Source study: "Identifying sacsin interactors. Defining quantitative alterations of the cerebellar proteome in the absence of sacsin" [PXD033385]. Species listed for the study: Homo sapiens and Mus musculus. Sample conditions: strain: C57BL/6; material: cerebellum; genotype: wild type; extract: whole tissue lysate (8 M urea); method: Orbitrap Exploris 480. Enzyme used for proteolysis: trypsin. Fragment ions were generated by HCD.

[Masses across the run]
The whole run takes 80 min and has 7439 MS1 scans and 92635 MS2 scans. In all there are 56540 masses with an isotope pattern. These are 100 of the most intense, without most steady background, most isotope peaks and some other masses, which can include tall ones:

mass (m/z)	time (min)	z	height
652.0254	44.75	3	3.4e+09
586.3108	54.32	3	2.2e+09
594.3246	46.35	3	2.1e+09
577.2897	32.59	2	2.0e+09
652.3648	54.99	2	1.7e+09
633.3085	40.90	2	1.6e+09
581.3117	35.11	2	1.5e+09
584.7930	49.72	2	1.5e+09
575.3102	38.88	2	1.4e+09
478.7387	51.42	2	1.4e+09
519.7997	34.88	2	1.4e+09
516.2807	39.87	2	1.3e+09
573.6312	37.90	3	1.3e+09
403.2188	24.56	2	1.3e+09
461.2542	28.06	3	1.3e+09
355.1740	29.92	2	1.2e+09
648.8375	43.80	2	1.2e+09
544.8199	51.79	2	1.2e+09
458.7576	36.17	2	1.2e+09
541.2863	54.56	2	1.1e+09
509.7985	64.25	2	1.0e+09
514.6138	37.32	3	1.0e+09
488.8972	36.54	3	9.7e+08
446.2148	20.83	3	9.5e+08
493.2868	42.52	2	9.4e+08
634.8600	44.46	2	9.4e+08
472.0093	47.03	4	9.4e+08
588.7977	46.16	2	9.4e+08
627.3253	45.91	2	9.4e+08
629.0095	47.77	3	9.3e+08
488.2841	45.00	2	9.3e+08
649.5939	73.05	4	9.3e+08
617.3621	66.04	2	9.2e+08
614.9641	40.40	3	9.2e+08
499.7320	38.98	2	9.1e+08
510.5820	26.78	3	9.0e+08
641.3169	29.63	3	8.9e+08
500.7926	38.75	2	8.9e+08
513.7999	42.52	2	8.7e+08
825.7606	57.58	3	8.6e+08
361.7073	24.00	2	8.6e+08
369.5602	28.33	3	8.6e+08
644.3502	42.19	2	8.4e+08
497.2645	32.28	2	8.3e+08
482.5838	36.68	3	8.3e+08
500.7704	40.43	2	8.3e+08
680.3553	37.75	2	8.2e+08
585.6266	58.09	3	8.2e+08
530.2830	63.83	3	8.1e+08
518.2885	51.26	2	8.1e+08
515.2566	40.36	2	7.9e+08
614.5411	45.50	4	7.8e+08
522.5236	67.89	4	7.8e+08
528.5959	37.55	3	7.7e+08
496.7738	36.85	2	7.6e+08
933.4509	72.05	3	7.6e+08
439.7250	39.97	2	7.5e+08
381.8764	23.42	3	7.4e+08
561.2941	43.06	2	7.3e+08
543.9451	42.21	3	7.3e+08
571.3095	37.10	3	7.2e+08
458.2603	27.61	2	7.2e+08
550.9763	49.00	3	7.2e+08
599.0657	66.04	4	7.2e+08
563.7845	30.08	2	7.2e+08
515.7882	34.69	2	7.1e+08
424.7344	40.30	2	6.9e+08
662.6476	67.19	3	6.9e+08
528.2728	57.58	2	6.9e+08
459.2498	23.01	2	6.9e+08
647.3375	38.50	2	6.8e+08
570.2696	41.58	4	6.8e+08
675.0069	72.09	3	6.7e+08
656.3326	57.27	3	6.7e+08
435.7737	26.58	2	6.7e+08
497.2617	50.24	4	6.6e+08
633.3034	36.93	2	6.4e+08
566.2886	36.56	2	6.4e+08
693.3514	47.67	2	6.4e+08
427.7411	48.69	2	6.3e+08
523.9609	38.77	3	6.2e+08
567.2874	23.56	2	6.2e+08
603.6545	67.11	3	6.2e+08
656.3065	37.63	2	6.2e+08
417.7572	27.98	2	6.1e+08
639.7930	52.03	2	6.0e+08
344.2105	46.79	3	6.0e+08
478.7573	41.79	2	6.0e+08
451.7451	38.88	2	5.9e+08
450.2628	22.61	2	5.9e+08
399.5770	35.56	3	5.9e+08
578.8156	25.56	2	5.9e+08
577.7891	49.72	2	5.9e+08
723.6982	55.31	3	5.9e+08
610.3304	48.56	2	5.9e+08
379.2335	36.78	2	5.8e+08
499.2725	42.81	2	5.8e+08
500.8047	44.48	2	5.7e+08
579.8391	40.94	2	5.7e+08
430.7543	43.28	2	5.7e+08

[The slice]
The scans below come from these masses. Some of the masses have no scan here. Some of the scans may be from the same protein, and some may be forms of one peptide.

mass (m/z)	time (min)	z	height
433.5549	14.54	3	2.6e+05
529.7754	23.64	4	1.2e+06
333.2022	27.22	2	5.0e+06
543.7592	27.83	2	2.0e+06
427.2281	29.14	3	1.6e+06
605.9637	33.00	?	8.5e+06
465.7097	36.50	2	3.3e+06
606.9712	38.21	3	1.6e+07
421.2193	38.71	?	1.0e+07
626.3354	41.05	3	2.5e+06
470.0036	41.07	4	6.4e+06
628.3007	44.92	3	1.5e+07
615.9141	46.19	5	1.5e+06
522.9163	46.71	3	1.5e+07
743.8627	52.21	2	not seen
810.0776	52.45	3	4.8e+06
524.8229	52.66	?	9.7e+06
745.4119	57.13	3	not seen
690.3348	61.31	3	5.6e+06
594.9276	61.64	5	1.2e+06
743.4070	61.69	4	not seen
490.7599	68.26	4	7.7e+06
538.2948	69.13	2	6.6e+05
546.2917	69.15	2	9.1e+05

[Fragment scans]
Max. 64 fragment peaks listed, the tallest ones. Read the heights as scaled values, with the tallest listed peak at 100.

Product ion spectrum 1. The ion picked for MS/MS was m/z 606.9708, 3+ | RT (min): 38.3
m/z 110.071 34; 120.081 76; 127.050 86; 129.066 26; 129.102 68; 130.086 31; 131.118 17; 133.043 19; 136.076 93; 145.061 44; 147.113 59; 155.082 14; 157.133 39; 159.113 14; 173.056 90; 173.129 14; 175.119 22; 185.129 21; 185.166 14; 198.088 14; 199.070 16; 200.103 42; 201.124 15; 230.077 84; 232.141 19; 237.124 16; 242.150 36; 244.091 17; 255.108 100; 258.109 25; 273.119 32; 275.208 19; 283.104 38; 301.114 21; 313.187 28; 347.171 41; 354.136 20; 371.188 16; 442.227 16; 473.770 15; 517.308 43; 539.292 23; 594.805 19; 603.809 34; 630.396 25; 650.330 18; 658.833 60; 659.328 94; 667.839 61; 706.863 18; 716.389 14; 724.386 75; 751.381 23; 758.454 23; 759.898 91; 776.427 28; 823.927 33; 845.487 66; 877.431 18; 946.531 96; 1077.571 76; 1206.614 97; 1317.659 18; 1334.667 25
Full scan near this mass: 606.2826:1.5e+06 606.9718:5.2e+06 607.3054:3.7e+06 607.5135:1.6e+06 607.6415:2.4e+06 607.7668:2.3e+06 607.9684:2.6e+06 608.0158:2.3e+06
Candidate: GDGAALQEMTSQINQKK
Confidence in the match: near certain
Alternatives: none in contention
Annotation: 129.066 = GA internal, 129.102 = y(1)-H2O, 130.086 = y(1)-NH3, 145.061 = a(2), 147.113 = y(1), 157.133 = AL-CO internal, 173.056 = b(2), 185.129 = AL internal, 200.103 = GAA internal, 230.077 = b(3), 242.150 = LQ internal, 244.091 = DGA internal, 258.109 = QE internal, 273.119 = a(4), 275.208 = y(2), 283.104 = b(4)-H2O, 301.114 = b(4), 313.187 = ALQ internal, 442.227 = ALQE internal, 473.770 = y(8)++, 517.308 = y(4), 539.292 = y(9)++, 594.805 = y(10)-H2O++, 603.809 = y(10)++, 630.396 = y(5), 658.833 = y(11)-H2O++, 659.328 = y(11)-NH3++, 667.839 = y(11)++, 724.386 = y(12)++, 751.381 = y(13)-NH3++, 758.454 = y(6), 759.898 = y(13)++, 823.927 = y(15)++, 845.487 = y(7), 946.531 = y(8), 1077.571 = y(9), 1206.614 = y(10), 1334.667 = y(11)

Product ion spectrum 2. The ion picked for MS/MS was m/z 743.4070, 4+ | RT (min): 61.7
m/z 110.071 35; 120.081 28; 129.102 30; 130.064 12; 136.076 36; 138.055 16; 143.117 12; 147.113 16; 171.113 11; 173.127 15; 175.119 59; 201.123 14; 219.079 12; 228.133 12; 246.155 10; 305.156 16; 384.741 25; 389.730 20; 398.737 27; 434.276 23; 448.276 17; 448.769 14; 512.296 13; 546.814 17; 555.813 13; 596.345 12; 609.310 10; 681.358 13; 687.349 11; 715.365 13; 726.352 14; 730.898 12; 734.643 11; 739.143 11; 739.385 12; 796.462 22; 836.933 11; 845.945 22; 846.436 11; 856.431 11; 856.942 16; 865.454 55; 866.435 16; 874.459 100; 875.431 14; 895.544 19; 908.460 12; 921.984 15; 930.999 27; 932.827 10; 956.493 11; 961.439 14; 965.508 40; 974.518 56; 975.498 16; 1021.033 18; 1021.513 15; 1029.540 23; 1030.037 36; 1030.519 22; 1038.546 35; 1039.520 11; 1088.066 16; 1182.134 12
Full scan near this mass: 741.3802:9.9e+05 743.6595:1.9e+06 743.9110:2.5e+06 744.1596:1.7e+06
Candidate: RDKPVTVVQSIGTEVIGTLRPDYRDR
Confidence in the match: very likely
Alternatives: none in contention
Annotation: 136.076 = imm(Y), 143.117 = IG-CO internal, 171.113 = IG internal, 173.127 = VT-CO internal, 175.119 = y(1), 201.123 = VT internal, 228.133 = VQ internal, 305.156 = y(4)++, 389.730 = b(7)-H2O++, 398.737 = b(7)++, 448.276 = b(8)++, 512.296 = b(9)++, 546.814 = b(10)-H2O++, 555.813 = b(10)++, 596.345 = b(5), 609.310 = y(4), 681.358 = y(11)++, 730.898 = y(12)++, 739.143 = parent-NH3++++, 796.462 = b(7), 836.933 = y(14)-H2O++, 845.945 = y(14)++, 865.454 = y(15)-H2O++, 874.459 = y(15)++, 895.544 = b(8), 921.984 = y(16)-H2O++, 930.999 = y(16)++, 932.827 = b(25)+++, 965.508 = y(17)-H2O++, 974.518 = y(17)++, 1029.540 = y(18)-H2O++, 1030.037 = y(18)-NH3++, 1038.546 = y(18)++, 1088.066 = y(19)++

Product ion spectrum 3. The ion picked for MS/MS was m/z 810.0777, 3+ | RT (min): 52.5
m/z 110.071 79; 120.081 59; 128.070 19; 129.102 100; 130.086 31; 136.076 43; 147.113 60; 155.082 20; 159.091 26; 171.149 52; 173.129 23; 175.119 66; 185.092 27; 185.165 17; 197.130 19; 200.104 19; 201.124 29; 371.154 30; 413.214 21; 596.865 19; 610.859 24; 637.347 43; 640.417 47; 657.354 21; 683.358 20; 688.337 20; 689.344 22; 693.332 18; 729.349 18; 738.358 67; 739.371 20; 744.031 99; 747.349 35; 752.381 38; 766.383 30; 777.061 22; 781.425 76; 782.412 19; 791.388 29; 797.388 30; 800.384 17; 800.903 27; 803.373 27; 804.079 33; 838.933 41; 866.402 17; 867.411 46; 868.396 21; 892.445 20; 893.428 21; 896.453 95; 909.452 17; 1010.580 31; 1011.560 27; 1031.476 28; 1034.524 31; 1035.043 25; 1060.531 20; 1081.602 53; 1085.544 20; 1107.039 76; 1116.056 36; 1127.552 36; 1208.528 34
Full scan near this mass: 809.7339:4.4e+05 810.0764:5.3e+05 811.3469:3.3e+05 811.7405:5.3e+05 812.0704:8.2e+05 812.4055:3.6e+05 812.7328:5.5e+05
Candidate: VVPQIRIEREPEDN[Deamidated]DYLWR
Confidence in the match: very likely
Alternatives: none in contention
Annotation: 136.076 = imm(Y), 159.091 = imm(W), 171.149 = a(2), 175.119 = y(1), 610.859 = b(10)++, 637.347 = y(4), 744.031 = y(17)+++, 747.349 = y(11)++, 752.381 = y(5), 777.061 = y(18)+++, 781.425 = b(13)++, 804.079 = parent-H2O+++, 838.933 = b(14)++, 867.411 = y(6), 868.396 = y(13)++, 896.453 = b(15)++, 1034.524 = b(17)++, 1107.039 = y(17)-NH3++, 1127.552 = b(18)++, 1208.528 = y(9)

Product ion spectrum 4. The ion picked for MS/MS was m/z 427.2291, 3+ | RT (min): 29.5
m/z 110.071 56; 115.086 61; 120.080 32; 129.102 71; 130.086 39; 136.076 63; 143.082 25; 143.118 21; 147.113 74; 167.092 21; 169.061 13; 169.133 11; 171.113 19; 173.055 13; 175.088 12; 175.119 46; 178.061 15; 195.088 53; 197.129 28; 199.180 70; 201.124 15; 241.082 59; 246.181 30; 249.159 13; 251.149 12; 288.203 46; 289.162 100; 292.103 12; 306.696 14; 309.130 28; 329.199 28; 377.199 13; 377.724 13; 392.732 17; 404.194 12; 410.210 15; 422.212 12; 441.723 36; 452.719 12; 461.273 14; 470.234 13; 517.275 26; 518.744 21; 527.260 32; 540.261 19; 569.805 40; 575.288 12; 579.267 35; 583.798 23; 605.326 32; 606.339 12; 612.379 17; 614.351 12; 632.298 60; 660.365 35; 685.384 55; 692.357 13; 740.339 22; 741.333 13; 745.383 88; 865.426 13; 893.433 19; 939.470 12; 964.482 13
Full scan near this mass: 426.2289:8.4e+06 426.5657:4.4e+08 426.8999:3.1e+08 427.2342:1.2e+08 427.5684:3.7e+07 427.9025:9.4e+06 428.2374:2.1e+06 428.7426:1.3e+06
Candidate: IINGHLDLDNR
Confidence in the match: near certain
Alternatives: none in contention
Annotation: 110.071 = imm(H), 175.119 = y(1), 199.180 = a(2), 289.162 = y(2), 309.130 = NGH internal, 404.194 = y(3), 422.212 = INGH internal, 441.723 = y(7)++, 470.234 = y(8)++, 517.275 = y(4), 518.744 = y(9)-NH3++, 527.260 = y(9)++, 575.288 = y(10)-NH3++, 583.798 = y(10)++, 632.298 = y(5), 745.383 = y(6), 865.426 = y(7)-NH3, 939.470 = y(8)

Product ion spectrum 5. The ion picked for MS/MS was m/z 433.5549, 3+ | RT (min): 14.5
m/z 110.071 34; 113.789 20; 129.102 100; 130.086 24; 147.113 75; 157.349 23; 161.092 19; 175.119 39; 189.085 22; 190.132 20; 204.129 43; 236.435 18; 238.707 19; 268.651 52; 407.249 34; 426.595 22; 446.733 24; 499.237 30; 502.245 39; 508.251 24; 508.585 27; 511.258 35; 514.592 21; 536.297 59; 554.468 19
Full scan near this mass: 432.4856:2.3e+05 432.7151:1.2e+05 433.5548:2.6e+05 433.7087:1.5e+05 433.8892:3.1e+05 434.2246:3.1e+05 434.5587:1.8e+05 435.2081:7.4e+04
Candidate: RIHEVQEEMK
Confidence in the match: near certain
Alternatives: none in contention
Annotation: 110.071 = imm(H), 129.102 = y(1)-H2O, 130.086 = y(1)-NH3, 147.113 = y(1), 204.129 = b(3)++, 268.651 = b(4)++, 407.249 = b(3), 446.733 = b(7)++, 502.245 = b(8)-H2O++, 511.258 = b(8)++, 536.297 = b(4)

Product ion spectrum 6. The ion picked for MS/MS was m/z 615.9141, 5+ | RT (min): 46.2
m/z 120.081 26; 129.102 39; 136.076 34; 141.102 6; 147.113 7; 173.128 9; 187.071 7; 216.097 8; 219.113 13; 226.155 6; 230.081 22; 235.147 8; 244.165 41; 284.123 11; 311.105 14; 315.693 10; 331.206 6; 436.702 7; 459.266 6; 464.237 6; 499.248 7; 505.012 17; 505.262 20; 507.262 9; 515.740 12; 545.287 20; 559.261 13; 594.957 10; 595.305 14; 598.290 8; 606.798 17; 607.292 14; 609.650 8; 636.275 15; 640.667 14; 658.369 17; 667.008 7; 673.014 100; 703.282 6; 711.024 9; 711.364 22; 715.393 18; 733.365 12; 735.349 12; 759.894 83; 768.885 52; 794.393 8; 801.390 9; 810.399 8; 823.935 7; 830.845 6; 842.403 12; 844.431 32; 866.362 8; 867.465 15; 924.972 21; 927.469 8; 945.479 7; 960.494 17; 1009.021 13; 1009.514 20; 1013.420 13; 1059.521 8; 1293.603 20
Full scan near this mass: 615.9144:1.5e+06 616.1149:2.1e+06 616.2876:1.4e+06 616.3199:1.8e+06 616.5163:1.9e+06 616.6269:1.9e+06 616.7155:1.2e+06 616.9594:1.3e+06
Candidate: TGRVMLGETNPADSKPGTIRGDFCIQVGR
Confidence in the match: near certain
Alternatives: none in contention
Annotation: 120.081 = imm(F), 187.071 = GE internal, 216.097 = TN internal, 226.155 = KP internal, 284.123 = PAD internal, 331.206 = y(3), 459.266 = y(4), 464.237 = b(9)-H2O++, 499.248 = PADSK internal, 545.287 = b(5), 640.667 = y(18)+++, 658.369 = b(6), 673.014 = y(19)+++, 711.024 = y(20)+++, 711.364 = y(13)++, 715.393 = b(7), 759.894 = y(14)++, 823.935 = y(15)++, 844.431 = b(8), 867.465 = y(16)++, 924.972 = y(17)++, 927.469 = b(9)-H2O, 945.479 = b(9), 960.494 = y(18)++, 1009.021 = y(19)++, 1009.514 = y(19)++ M+1, 1059.521 = b(10)

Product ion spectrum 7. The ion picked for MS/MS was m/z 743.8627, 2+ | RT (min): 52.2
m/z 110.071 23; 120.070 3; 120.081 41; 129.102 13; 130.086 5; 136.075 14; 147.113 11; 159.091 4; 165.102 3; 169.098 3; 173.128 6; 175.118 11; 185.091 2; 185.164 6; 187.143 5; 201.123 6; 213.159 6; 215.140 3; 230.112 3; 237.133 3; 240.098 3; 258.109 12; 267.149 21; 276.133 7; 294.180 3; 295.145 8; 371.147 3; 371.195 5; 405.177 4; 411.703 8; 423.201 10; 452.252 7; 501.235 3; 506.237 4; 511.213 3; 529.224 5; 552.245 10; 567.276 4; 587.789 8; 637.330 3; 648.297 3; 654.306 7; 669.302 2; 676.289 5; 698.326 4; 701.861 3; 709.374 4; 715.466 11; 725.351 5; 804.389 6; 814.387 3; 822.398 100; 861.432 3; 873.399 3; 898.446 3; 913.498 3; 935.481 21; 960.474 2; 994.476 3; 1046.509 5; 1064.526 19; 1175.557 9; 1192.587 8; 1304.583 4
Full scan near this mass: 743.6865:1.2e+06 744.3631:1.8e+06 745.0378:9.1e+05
Candidate: FFQELPASDSAFK
Confidence in the match: near certain
Alternatives: none in contention
Annotation: 120.081 = imm(F), 129.102 = y(1)-H2O, 130.086 = y(1)-NH3, 147.113 = y(1), 169.098 = PA internal, 230.112 = QE-CO internal, 240.098 = QE-H2O internal, 258.109 = QE internal, 267.149 = a(2), 276.133 = FQ internal, 294.180 = y(2), 295.145 = b(2), 371.195 = QEL internal, 405.177 = FQE internal, 411.703 = y(8)++, 423.201 = b(3), 452.252 = y(4), 529.224 = PASDSA internal, 552.245 = b(4), 567.276 = y(5), 587.789 = y(11)-H2O++, 648.297 = b(5)-NH3, 654.306 = y(6), 725.351 = y(7), 804.389 = y(8)-H2O, 822.398 = y(8), 935.481 = y(9), 1046.509 = y(10)-H2O, 1064.526 = y(10), 1192.587 = y(11)

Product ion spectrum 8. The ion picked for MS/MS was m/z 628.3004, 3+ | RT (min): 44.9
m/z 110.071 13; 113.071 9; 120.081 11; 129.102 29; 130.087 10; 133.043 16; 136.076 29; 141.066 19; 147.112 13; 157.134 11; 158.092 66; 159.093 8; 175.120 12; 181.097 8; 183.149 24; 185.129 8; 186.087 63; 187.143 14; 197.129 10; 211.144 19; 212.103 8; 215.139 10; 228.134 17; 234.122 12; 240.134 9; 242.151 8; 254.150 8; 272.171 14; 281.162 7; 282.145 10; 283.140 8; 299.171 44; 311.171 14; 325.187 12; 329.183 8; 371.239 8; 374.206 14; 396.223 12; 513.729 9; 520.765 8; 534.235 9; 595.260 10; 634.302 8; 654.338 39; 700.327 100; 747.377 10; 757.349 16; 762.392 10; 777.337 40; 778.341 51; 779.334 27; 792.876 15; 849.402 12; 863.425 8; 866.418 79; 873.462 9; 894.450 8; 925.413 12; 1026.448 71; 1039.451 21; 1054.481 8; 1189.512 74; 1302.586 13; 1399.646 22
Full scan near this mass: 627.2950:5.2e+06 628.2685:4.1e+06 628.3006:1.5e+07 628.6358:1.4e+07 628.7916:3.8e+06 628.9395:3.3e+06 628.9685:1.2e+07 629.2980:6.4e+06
Candidate: NALANPLYC[Carbamidomethyl]PDYRMGK
Confidence in the match: near certain
Alternatives: none in contention
Annotation: 129.102 = y(1)-H2O, 130.087 = y(1)-NH3, 133.043 = imm(C(cam)), 136.076 = imm(Y), 147.112 = y(1), 157.134 = AL-CO internal, 158.092 = a(2), 183.149 = PL-CO internal, 185.129 = AL internal, 186.087 = b(2), 211.144 = PL internal, 212.103 = NP internal, 281.162 = b(3)-H2O, 282.145 = b(3)-NH3, 283.140 = ANP internal, 299.171 = b(3), 325.187 = NPL internal, 374.206 = PLY internal, 396.223 = LANP internal, 513.729 = y(8)++, 534.235 = PLYC[Carbamidomethyl] internal, 595.260 = y(9)++, 654.338 = y(5), 700.327 = y(11)++, 757.349 = y(12)++, 849.402 = y(14)++, 866.418 = y(7), 1026.448 = y(8), 1189.512 = y(9), 1302.586 = y(10), 1399.646 = y(11)

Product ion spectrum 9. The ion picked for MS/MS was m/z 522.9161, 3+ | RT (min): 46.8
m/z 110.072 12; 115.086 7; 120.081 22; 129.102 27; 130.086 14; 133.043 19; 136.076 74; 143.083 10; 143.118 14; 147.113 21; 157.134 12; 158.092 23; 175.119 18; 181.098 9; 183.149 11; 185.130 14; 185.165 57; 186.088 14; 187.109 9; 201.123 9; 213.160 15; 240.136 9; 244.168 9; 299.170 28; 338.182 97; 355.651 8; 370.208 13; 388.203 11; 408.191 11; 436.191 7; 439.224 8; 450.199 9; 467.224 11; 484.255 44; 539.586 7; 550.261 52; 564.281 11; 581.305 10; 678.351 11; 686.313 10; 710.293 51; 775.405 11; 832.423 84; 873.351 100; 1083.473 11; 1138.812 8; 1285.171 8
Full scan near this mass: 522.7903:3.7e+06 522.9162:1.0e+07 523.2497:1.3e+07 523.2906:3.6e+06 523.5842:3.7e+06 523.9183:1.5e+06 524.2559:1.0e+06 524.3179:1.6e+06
Relative to scan 8, the neutral mass is about 316.15 Da lighter. The peaks in common include that scan's b(2) and b(3). Moved by the same mass, divided by the ion's charge: that scan's y(5) to 338.182 (y(2) here), y(7) to 550.261 (y(4) here), y(8) to 710.293 (y(5) here), y(8)++ to 355.651 (y(5)++ here), y(9) to 873.351 (y(6) here).
Candidate: NALANPLYC[Carbamidomethyl]PDYR
Confidence in the match: near certain
Alternatives: none in contention
Annotation: 133.043 = imm(C(cam)), 136.076 = imm(Y), 157.134 = AL-CO internal, 158.092 = a(2), 175.119 = y(1), 185.130 = AL internal, 186.088 = b(2), 299.170 = b(3), 338.182 = y(2), 355.651 = y(5)++, 370.208 = b(4), 467.224 = b(5)-NH3, 484.255 = b(5), 550.261 = y(4), 564.281 = b(6)-NH3, 581.305 = b(6), 710.293 = y(5), 873.351 = y(6)

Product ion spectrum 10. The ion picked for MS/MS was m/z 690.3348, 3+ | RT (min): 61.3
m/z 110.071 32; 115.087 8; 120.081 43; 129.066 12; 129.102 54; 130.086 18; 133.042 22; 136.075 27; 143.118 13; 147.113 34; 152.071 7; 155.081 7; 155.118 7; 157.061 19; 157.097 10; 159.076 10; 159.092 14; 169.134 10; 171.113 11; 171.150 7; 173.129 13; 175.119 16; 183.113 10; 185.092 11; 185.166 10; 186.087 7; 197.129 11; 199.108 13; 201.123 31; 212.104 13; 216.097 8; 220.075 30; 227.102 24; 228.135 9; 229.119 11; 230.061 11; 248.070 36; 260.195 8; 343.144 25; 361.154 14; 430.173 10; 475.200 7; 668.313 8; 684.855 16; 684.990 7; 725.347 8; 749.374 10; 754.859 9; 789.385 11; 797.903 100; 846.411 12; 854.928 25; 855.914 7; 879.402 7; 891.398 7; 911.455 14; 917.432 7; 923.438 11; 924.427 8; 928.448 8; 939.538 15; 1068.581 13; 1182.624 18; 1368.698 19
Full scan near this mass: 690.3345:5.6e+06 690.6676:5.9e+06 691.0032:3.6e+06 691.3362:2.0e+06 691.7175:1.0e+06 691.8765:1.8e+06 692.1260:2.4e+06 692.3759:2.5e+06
Candidate: C[Carbamidomethyl]SLNPEWNETFRFQLK
Confidence in the match: near certain
Alternatives: none in contention
Annotation: 120.081 = imm(F), 129.102 = y(1)-H2O, 130.086 = y(1)-NH3, 133.042 = a(1), 147.113 = y(1), 159.092 = imm(W), 173.129 = SL-CO internal, 183.113 = SL-H2O internal, 199.108 = PE-CO internal, 201.123 = SL internal, 212.104 = NP internal, 220.075 = a(2), 227.102 = PE internal, 228.135 = LN internal, 230.061 = b(2)-H2O, 248.070 = b(2), 260.195 = y(2), 343.144 = b(3)-H2O, 361.154 = b(3), 430.173 = EWN internal, 475.200 = b(4), 684.855 = y(10)++, 749.374 = y(11)++, 789.385 = y(12)-NH3++, 797.903 = y(12)++, 846.411 = y(13)-NH3++, 854.928 = y(13)++, 911.455 = y(14)++, 939.538 = y(7), 1068.581 = y(8), 1182.624 = y(9), 1368.698 = y(10)

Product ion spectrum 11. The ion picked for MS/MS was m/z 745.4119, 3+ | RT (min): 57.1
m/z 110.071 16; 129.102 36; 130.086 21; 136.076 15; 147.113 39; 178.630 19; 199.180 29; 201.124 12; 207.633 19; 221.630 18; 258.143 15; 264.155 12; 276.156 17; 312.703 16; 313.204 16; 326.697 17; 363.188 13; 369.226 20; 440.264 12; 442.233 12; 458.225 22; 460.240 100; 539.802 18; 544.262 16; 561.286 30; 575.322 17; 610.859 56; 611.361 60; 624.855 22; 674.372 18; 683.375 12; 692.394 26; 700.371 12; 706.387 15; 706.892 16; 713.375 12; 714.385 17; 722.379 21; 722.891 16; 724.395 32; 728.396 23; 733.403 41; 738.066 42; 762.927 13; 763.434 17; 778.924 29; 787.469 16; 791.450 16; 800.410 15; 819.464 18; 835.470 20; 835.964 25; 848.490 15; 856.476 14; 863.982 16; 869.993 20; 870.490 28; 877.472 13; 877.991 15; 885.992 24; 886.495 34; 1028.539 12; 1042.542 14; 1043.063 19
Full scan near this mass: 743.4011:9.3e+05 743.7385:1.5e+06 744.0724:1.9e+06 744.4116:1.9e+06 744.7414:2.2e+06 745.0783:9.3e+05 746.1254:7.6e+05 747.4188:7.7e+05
Candidate: no peptide assigned

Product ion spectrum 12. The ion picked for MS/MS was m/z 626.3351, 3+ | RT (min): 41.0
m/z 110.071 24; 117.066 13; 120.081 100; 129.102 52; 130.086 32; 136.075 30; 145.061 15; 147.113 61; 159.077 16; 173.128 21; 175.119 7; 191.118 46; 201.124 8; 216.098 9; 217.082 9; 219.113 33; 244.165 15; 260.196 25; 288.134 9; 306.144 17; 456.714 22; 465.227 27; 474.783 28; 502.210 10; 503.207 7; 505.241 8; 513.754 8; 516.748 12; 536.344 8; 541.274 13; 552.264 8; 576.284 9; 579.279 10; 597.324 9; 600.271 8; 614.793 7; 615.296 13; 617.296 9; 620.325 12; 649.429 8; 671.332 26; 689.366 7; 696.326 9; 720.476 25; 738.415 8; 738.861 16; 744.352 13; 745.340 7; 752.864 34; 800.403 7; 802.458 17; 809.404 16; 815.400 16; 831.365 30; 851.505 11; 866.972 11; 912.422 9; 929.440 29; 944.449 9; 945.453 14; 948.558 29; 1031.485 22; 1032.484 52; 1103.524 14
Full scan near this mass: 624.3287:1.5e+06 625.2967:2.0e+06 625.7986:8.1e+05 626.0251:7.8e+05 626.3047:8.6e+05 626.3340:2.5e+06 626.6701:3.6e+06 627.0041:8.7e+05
Candidate: SGEQERKNPMALYILK
Confidence in the match: near certain
Alternatives: none in contention
Annotation: 117.066 = a(2), 129.102 = y(1)-H2O, 130.086 = y(1)-NH3, 136.075 = imm(Y), 145.061 = b(2), 147.113 = y(1), 260.196 = y(2), 456.714 = b(8)-NH3++, 465.227 = b(8)++, 474.783 = y(8)++, 505.241 = b(9)-NH3++, 513.754 = b(9)++, 536.344 = y(4), 576.284 = PMALY internal, 597.324 = y(15)+++, 614.793 = b(11)++, 649.429 = y(5), 671.332 = b(12)++, 689.366 = PMALYI internal, 738.415 = y(12)++, 744.352 = b(13)-NH3++, 752.864 = b(13)++, 800.403 = b(14)-H2O++, 802.458 = y(13)++, 809.404 = b(14)++, 815.400 = b(7), 851.505 = y(7), 866.972 = y(14)++, 912.422 = b(8)-NH3, 929.440 = b(8), 948.558 = y(8)

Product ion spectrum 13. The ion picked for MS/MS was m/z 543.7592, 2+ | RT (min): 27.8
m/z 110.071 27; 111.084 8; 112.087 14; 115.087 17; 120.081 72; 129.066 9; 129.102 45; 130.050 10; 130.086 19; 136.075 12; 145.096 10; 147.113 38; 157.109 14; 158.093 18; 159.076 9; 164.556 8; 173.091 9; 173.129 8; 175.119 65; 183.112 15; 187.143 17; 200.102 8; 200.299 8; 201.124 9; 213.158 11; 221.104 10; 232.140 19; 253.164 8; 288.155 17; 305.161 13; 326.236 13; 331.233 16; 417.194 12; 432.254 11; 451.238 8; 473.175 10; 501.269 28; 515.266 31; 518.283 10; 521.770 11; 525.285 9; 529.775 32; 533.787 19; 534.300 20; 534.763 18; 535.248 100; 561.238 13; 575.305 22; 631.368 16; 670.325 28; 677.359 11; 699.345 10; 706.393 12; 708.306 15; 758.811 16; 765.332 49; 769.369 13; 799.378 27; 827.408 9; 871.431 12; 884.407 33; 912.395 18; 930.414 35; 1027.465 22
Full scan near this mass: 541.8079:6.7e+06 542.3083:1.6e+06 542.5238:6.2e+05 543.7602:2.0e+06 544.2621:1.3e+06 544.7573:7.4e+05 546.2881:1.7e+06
Candidate: RMESGFGFR
Confidence in the match: near certain
Alternatives: none in contention
Annotation: 112.087 = imm(R-NH3), 120.081 = imm(F), 157.109 = y(1)-H2O, 158.093 = y(1)-NH3, 175.119 = y(1), 305.161 = y(2)-NH3, 417.194 = b(3), 534.763 = parent-H2O++, 535.248 = parent-NH3++, 561.238 = b(5), 670.325 = y(6), 708.306 = b(6), 765.332 = b(7), 799.378 = y(7), 884.407 = a(8), 912.395 = b(8), 930.414 = y(8)

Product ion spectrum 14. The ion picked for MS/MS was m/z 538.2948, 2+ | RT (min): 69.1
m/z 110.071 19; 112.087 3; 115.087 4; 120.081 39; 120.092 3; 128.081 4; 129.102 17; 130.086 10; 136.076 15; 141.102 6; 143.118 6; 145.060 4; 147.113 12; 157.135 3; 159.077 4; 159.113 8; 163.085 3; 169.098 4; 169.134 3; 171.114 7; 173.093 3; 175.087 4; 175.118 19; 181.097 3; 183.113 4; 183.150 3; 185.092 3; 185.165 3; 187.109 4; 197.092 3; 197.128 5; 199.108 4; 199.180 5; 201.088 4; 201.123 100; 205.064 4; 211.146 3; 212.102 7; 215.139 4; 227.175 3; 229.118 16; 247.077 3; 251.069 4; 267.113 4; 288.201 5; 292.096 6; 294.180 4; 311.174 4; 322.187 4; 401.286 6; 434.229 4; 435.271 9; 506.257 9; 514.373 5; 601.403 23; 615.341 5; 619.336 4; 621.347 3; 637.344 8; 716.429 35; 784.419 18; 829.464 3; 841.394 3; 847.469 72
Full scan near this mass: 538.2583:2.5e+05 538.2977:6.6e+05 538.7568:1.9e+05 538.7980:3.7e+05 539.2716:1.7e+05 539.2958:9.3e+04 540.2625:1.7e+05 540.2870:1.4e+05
Candidate: DIMDSLILR
Confidence in the match: near certain
Alternatives: none in contention
Annotation: 112.087 = imm(R-NH3), 175.118 = y(1), 199.180 = LI-CO internal, 201.123 = a(2), 227.175 = LI internal, 229.118 = b(2), 288.201 = y(2), 401.286 = y(3), 514.373 = y(4), 601.403 = y(5), 716.429 = y(6), 829.464 = y(7)-H2O, 847.469 = y(7)

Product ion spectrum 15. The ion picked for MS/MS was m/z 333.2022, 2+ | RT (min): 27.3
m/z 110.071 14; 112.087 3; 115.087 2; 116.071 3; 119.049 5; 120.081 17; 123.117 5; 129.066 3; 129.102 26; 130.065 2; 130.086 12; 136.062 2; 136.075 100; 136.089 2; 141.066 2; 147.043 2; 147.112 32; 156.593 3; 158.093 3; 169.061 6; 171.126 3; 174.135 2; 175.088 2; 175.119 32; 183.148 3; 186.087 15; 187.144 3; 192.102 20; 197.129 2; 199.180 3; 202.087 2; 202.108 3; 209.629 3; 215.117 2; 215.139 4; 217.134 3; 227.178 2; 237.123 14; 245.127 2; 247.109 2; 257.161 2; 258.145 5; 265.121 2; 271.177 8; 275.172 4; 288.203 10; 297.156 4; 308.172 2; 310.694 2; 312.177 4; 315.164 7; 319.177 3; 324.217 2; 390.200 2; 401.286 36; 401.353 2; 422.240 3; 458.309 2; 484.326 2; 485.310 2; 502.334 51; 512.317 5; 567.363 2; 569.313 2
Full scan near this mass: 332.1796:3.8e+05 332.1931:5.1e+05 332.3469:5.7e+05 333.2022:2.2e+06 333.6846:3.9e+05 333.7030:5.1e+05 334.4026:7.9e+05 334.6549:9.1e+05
Candidate: no peptide assigned

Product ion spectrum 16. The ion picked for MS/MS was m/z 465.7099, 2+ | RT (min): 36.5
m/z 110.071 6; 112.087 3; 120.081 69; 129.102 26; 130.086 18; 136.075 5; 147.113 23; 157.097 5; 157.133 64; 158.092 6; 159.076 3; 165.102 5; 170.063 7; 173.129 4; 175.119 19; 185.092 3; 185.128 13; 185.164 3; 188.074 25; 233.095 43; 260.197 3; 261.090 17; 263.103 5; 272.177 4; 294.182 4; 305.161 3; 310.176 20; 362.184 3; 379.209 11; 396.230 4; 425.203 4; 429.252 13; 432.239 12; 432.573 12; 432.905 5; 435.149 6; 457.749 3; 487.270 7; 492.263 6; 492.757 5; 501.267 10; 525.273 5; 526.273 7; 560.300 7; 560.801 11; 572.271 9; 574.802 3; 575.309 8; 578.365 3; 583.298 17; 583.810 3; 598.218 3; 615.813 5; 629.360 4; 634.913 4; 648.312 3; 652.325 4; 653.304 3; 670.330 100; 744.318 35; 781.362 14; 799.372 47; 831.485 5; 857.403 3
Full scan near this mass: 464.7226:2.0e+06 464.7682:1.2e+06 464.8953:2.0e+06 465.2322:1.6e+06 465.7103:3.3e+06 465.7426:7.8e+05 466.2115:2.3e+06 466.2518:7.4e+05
Relative to scan 13, the neutral mass is about 156.10 Da lighter. The peaks in common include scan 13's y(1), y(6) and y(7). Moved by the same mass: scan 13's b(3) to 261.090 (b(2) here).
Candidate: MESGFGFR
Confidence in the match: near certain
Alternatives: none in contention
Annotation: 112.087 = imm(R-NH3), 120.081 = imm(F), 158.092 = y(1)-NH3, 175.119 = y(1), 233.095 = a(2), 261.090 = b(2), 305.161 = y(2)-NH3, 362.184 = y(3)-NH3, 379.209 = y(3), 526.273 = y(4), 583.298 = y(5), 652.325 = y(6)-H2O, 653.304 = y(6)-NH3, 670.330 = y(6), 781.362 = y(7)-H2O, 799.372 = y(7)

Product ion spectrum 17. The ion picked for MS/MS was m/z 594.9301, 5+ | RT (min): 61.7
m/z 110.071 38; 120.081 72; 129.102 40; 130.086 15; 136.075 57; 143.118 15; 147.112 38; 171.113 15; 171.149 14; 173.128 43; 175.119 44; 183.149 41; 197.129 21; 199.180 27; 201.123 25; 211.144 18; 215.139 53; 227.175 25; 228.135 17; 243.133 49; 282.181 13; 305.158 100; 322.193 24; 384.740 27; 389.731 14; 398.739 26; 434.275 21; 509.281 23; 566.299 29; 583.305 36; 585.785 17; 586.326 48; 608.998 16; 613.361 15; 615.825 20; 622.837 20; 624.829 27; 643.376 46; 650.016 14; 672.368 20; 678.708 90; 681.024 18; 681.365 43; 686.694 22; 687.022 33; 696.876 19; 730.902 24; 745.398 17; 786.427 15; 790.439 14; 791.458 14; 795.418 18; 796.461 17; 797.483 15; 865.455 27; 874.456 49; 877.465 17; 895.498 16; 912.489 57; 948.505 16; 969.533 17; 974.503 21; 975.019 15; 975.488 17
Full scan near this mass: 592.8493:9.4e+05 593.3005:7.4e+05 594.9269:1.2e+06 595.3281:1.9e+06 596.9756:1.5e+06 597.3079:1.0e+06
Same neutral mass as scan 2, at another charge and at about the same time. The peaks in common include that scan's b(7), b(7)++, y(1), y(4)++, y(11)++, y(12)++, y(15)++ and y(17)++.
Candidate: RDKPVTVVQSIGTEVIGTLRPDYRDR
Confidence in the match: very likely
Alternatives: none in contention
Annotation: 136.075 = imm(Y), 175.119 = y(1), 305.158 = y(4)++, 389.731 = b(7)-H2O++, 398.739 = b(7)++, 583.305 = y(15)+++, 615.825 = y(10)-H2O++, 624.829 = y(10)++, 650.016 = y(17)+++, 672.368 = y(11)-H2O++, 681.365 = y(11)++, 730.902 = y(12)++, 786.427 = y(13)-H2O++, 795.418 = y(13)++, 796.461 = b(7), 865.455 = y(15)-H2O++, 874.456 = y(15)++, 974.503 = y(17)++

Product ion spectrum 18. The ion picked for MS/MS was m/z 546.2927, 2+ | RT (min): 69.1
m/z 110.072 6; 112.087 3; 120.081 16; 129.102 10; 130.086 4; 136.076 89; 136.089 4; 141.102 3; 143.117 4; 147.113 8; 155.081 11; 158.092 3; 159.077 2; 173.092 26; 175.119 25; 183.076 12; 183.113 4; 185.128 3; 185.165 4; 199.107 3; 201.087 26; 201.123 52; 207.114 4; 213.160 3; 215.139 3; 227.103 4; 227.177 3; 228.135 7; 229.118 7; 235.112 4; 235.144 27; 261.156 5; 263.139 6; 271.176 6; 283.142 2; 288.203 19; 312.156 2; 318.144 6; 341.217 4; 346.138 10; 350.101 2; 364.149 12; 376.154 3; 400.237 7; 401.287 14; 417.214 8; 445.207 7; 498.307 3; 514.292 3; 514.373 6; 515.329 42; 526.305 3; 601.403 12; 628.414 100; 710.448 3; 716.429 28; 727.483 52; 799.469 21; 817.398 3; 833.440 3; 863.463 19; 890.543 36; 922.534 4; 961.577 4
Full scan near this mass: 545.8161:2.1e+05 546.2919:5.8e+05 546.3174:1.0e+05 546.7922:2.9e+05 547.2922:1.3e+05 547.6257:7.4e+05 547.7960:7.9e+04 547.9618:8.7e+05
Relative to scan 14, the neutral mass is about 16.00 Da heavier. The peaks in common include that scan's b(2), y(1), y(2), y(3), y(4), y(5) and y(6). Shifted by that mass: that scan's y(7) to 863.463.
Candidate: DIM[Oxidation]DSLILR
Confidence in the match: near certain
Alternatives: none in contention
Annotation: 112.087 = imm(R-NH3), 158.092 = y(1)-NH3, 175.119 = y(1), 201.123 = a(2), 229.118 = b(2), 271.176 = y(2)-NH3, 288.203 = y(2), 312.156 = b(3)-CH4SO, 350.101 = M[Oxidation]DS internal, 376.154 = b(3), 401.287 = y(3), 514.292 = parent-CH4SO++, 514.373 = y(4), 601.403 = y(5), 716.429 = y(6), 799.469 = y(7)-CH4SO, 863.463 = y(7)

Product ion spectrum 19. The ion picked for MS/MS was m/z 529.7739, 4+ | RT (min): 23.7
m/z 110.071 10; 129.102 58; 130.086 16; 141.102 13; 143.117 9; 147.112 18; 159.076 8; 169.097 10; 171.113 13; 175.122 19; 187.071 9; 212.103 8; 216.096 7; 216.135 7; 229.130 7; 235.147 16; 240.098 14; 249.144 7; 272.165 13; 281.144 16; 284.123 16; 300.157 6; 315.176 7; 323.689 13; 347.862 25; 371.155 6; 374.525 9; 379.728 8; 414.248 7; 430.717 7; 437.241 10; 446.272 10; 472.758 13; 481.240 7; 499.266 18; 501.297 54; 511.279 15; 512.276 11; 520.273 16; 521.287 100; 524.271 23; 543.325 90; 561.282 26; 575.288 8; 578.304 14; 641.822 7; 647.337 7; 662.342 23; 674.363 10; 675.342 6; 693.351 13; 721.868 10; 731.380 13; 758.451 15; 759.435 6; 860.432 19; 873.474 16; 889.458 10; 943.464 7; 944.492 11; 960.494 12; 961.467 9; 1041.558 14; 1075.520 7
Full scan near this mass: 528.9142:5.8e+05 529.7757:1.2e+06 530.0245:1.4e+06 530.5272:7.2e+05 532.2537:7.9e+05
Candidate: TGRVM[Oxidation]LGETNPADSKPGTIR
Confidence in the match: near certain
Alternatives: none in contention
Annotation: 141.102 = PA-CO internal, 143.117 = LG-CO internal, 159.076 = b(2), 169.097 = PA internal, 171.113 = LG internal, 175.122 = y(1), 187.071 = GE internal, 212.103 = NP internal, 216.096 = TN internal, 216.135 = SK internal, 272.165 = y(5)++, 281.144 = b(5)++, 284.123 = PAD internal, 300.157 = LGE internal, 315.176 = b(3), 347.862 = y(10)+++, 371.155 = PADS internal, 379.728 = y(7)++, 414.248 = b(4), 430.717 = b(8)++, 437.241 = y(8)++, 446.272 = y(4), 472.758 = y(9)++, 481.240 = b(9)++, 512.276 = y(10)-H2O++, 521.287 = y(10)++, 543.325 = y(5), 561.282 = b(5), 578.304 = y(11)++, 674.363 = b(6), 693.351 = y(13)++, 721.868 = y(14)++, 731.380 = b(7), 758.451 = y(7), 860.432 = b(8), 873.474 = y(8), 943.464 = b(9)-H2O, 961.467 = b(9), 1041.558 = y(10), 1075.520 = b(10)

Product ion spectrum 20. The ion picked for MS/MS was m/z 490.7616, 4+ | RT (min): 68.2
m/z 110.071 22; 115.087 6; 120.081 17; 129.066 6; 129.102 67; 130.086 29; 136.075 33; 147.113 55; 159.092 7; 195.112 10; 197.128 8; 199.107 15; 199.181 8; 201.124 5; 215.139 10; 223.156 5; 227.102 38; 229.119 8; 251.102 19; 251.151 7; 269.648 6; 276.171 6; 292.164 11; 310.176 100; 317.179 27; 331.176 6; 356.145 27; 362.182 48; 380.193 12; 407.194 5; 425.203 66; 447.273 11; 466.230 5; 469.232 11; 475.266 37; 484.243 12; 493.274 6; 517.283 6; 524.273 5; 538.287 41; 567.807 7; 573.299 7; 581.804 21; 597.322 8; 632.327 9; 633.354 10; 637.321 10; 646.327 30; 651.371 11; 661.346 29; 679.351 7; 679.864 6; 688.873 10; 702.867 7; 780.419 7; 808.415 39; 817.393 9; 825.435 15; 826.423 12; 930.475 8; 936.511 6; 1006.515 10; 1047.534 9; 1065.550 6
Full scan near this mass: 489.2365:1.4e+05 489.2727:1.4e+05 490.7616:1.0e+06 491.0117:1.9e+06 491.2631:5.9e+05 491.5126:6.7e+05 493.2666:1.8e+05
Candidate: EIHLWFKPEELIDYK
Confidence in the match: near certain
Alternatives: none in contention
Annotation: 110.071 = imm(H), 120.081 = imm(F), 129.102 = y(1)-H2O, 130.086 = y(1)-NH3, 136.075 = imm(Y), 147.113 = y(1), 159.092 = imm(W), 199.107 = PE-CO internal, 201.124 = ID-CO internal, 215.139 = a(2), 223.156 = IH-CO internal, 227.102 = PE internal, 229.119 = ID internal, 251.151 = IH internal, 269.648 = y(4)++, 276.171 = FK internal, 292.164 = y(2)-H2O, 310.176 = y(2), 317.179 = y(5)-H2O++, 331.176 = b(5)-H2O++, 356.145 = PEE internal, 362.182 = b(3)-H2O, 380.193 = b(3), 407.194 = y(3)-H2O, 425.203 = y(3), 469.232 = PEEL internal, 475.266 = b(4)-H2O, 484.243 = KPEE internal, 493.274 = b(4), 517.283 = b(8)-H2O++, 538.287 = y(4), 567.807 = y(9)++, 573.299 = y(13)+++, 581.804 = b(9)-H2O++, 632.327 = y(10)-H2O++, 633.354 = y(5)-H2O, 646.327 = b(10)-H2O++, 651.371 = y(5), 661.346 = b(5)-H2O, 679.351 = b(5), 702.867 = b(11)-H2O++, 780.419 = y(6), 808.415 = b(6)-H2O, 826.423 = b(6), 936.511 = b(7)-H2O, 1006.515 = y(8)

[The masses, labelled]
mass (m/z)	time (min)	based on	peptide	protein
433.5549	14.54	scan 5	RIHEVQEEMK	Ube4b
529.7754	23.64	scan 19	TGRVM[Oxidation]LGETNPADSKPGTIR	Nme1nme2 (or a close relative)
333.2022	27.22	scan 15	unlabelled	-
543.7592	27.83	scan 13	RMESGFGFR	Magi2
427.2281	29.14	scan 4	IINGHLDLDNR	Ufl1
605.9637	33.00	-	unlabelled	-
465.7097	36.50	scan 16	MESGFGFR	Magi2
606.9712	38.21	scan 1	GDGAALQEMTSQINQKK	Tsr2
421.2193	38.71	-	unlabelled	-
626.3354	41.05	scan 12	SGEQERKNPMALYILK	Hepacam
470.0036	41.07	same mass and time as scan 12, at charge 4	SGEQERKNPMALYILK	Hepacam
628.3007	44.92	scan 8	NALANPLYC[Carbamidomethyl]PDYRMGK	Uqcrc2
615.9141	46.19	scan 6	TGRVMLGETNPADSKPGTIRGDFCIQVGR	Nme1nme2 (or a close relative)
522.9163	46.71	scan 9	NALANPLYC[Carbamidomethyl]PDYR	Uqcrc2
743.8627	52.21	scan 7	FFQELPASDSAFK	Pdxdc1
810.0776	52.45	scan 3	VVPQIRIEREPEDN[Deamidated]DYLWR	Slc4a4
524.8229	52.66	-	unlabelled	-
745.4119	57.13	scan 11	unlabelled	-
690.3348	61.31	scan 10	C[Carbamidomethyl]SLNPEWNETFRFQLK	Prkcb
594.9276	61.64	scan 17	RDKPVTVVQSIGTEVIGTLRPDYRDR	Hepacam
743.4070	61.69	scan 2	RDKPVTVVQSIGTEVIGTLRPDYRDR	Hepacam
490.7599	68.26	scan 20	EIHLWFKPEELIDYK	Nme1nme2
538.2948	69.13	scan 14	DIMDSLILR	Lrrc47
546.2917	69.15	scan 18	DIM[Oxidation]DSLILR	Lrrc47

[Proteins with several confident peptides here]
- Scans 2, 12 and 17: 2 peptides of Hepatic and glial cell adhesion molecule (Hepacam, Q640R3). These scans cover residues 73-98 and 301-316 of its 418 residues.
- Scans 6, 19 and 20: 3 peptides of Nucleoside diphosphate kinase (Nme1nme2, E9PZF0). These scans cover residues 86-114 and 244-258 of its 267 residues. 2 of the peptides could also come from a close relative.
- Scans 8 and 9: 2 peptides of Cytochrome b-c1 complex subunit 2, mitochondrial (Uqcrc2, Q9DB77). These scans cover residues 184-199 of its 453 residues.
- Scans 13 and 16: 2 peptides of Membrane-associated guanylate kinase, WW and PDZ domain-containing protein 2 (Magi2, Q9WVQ1). These scans cover residues 782-790 of its 1275 residues.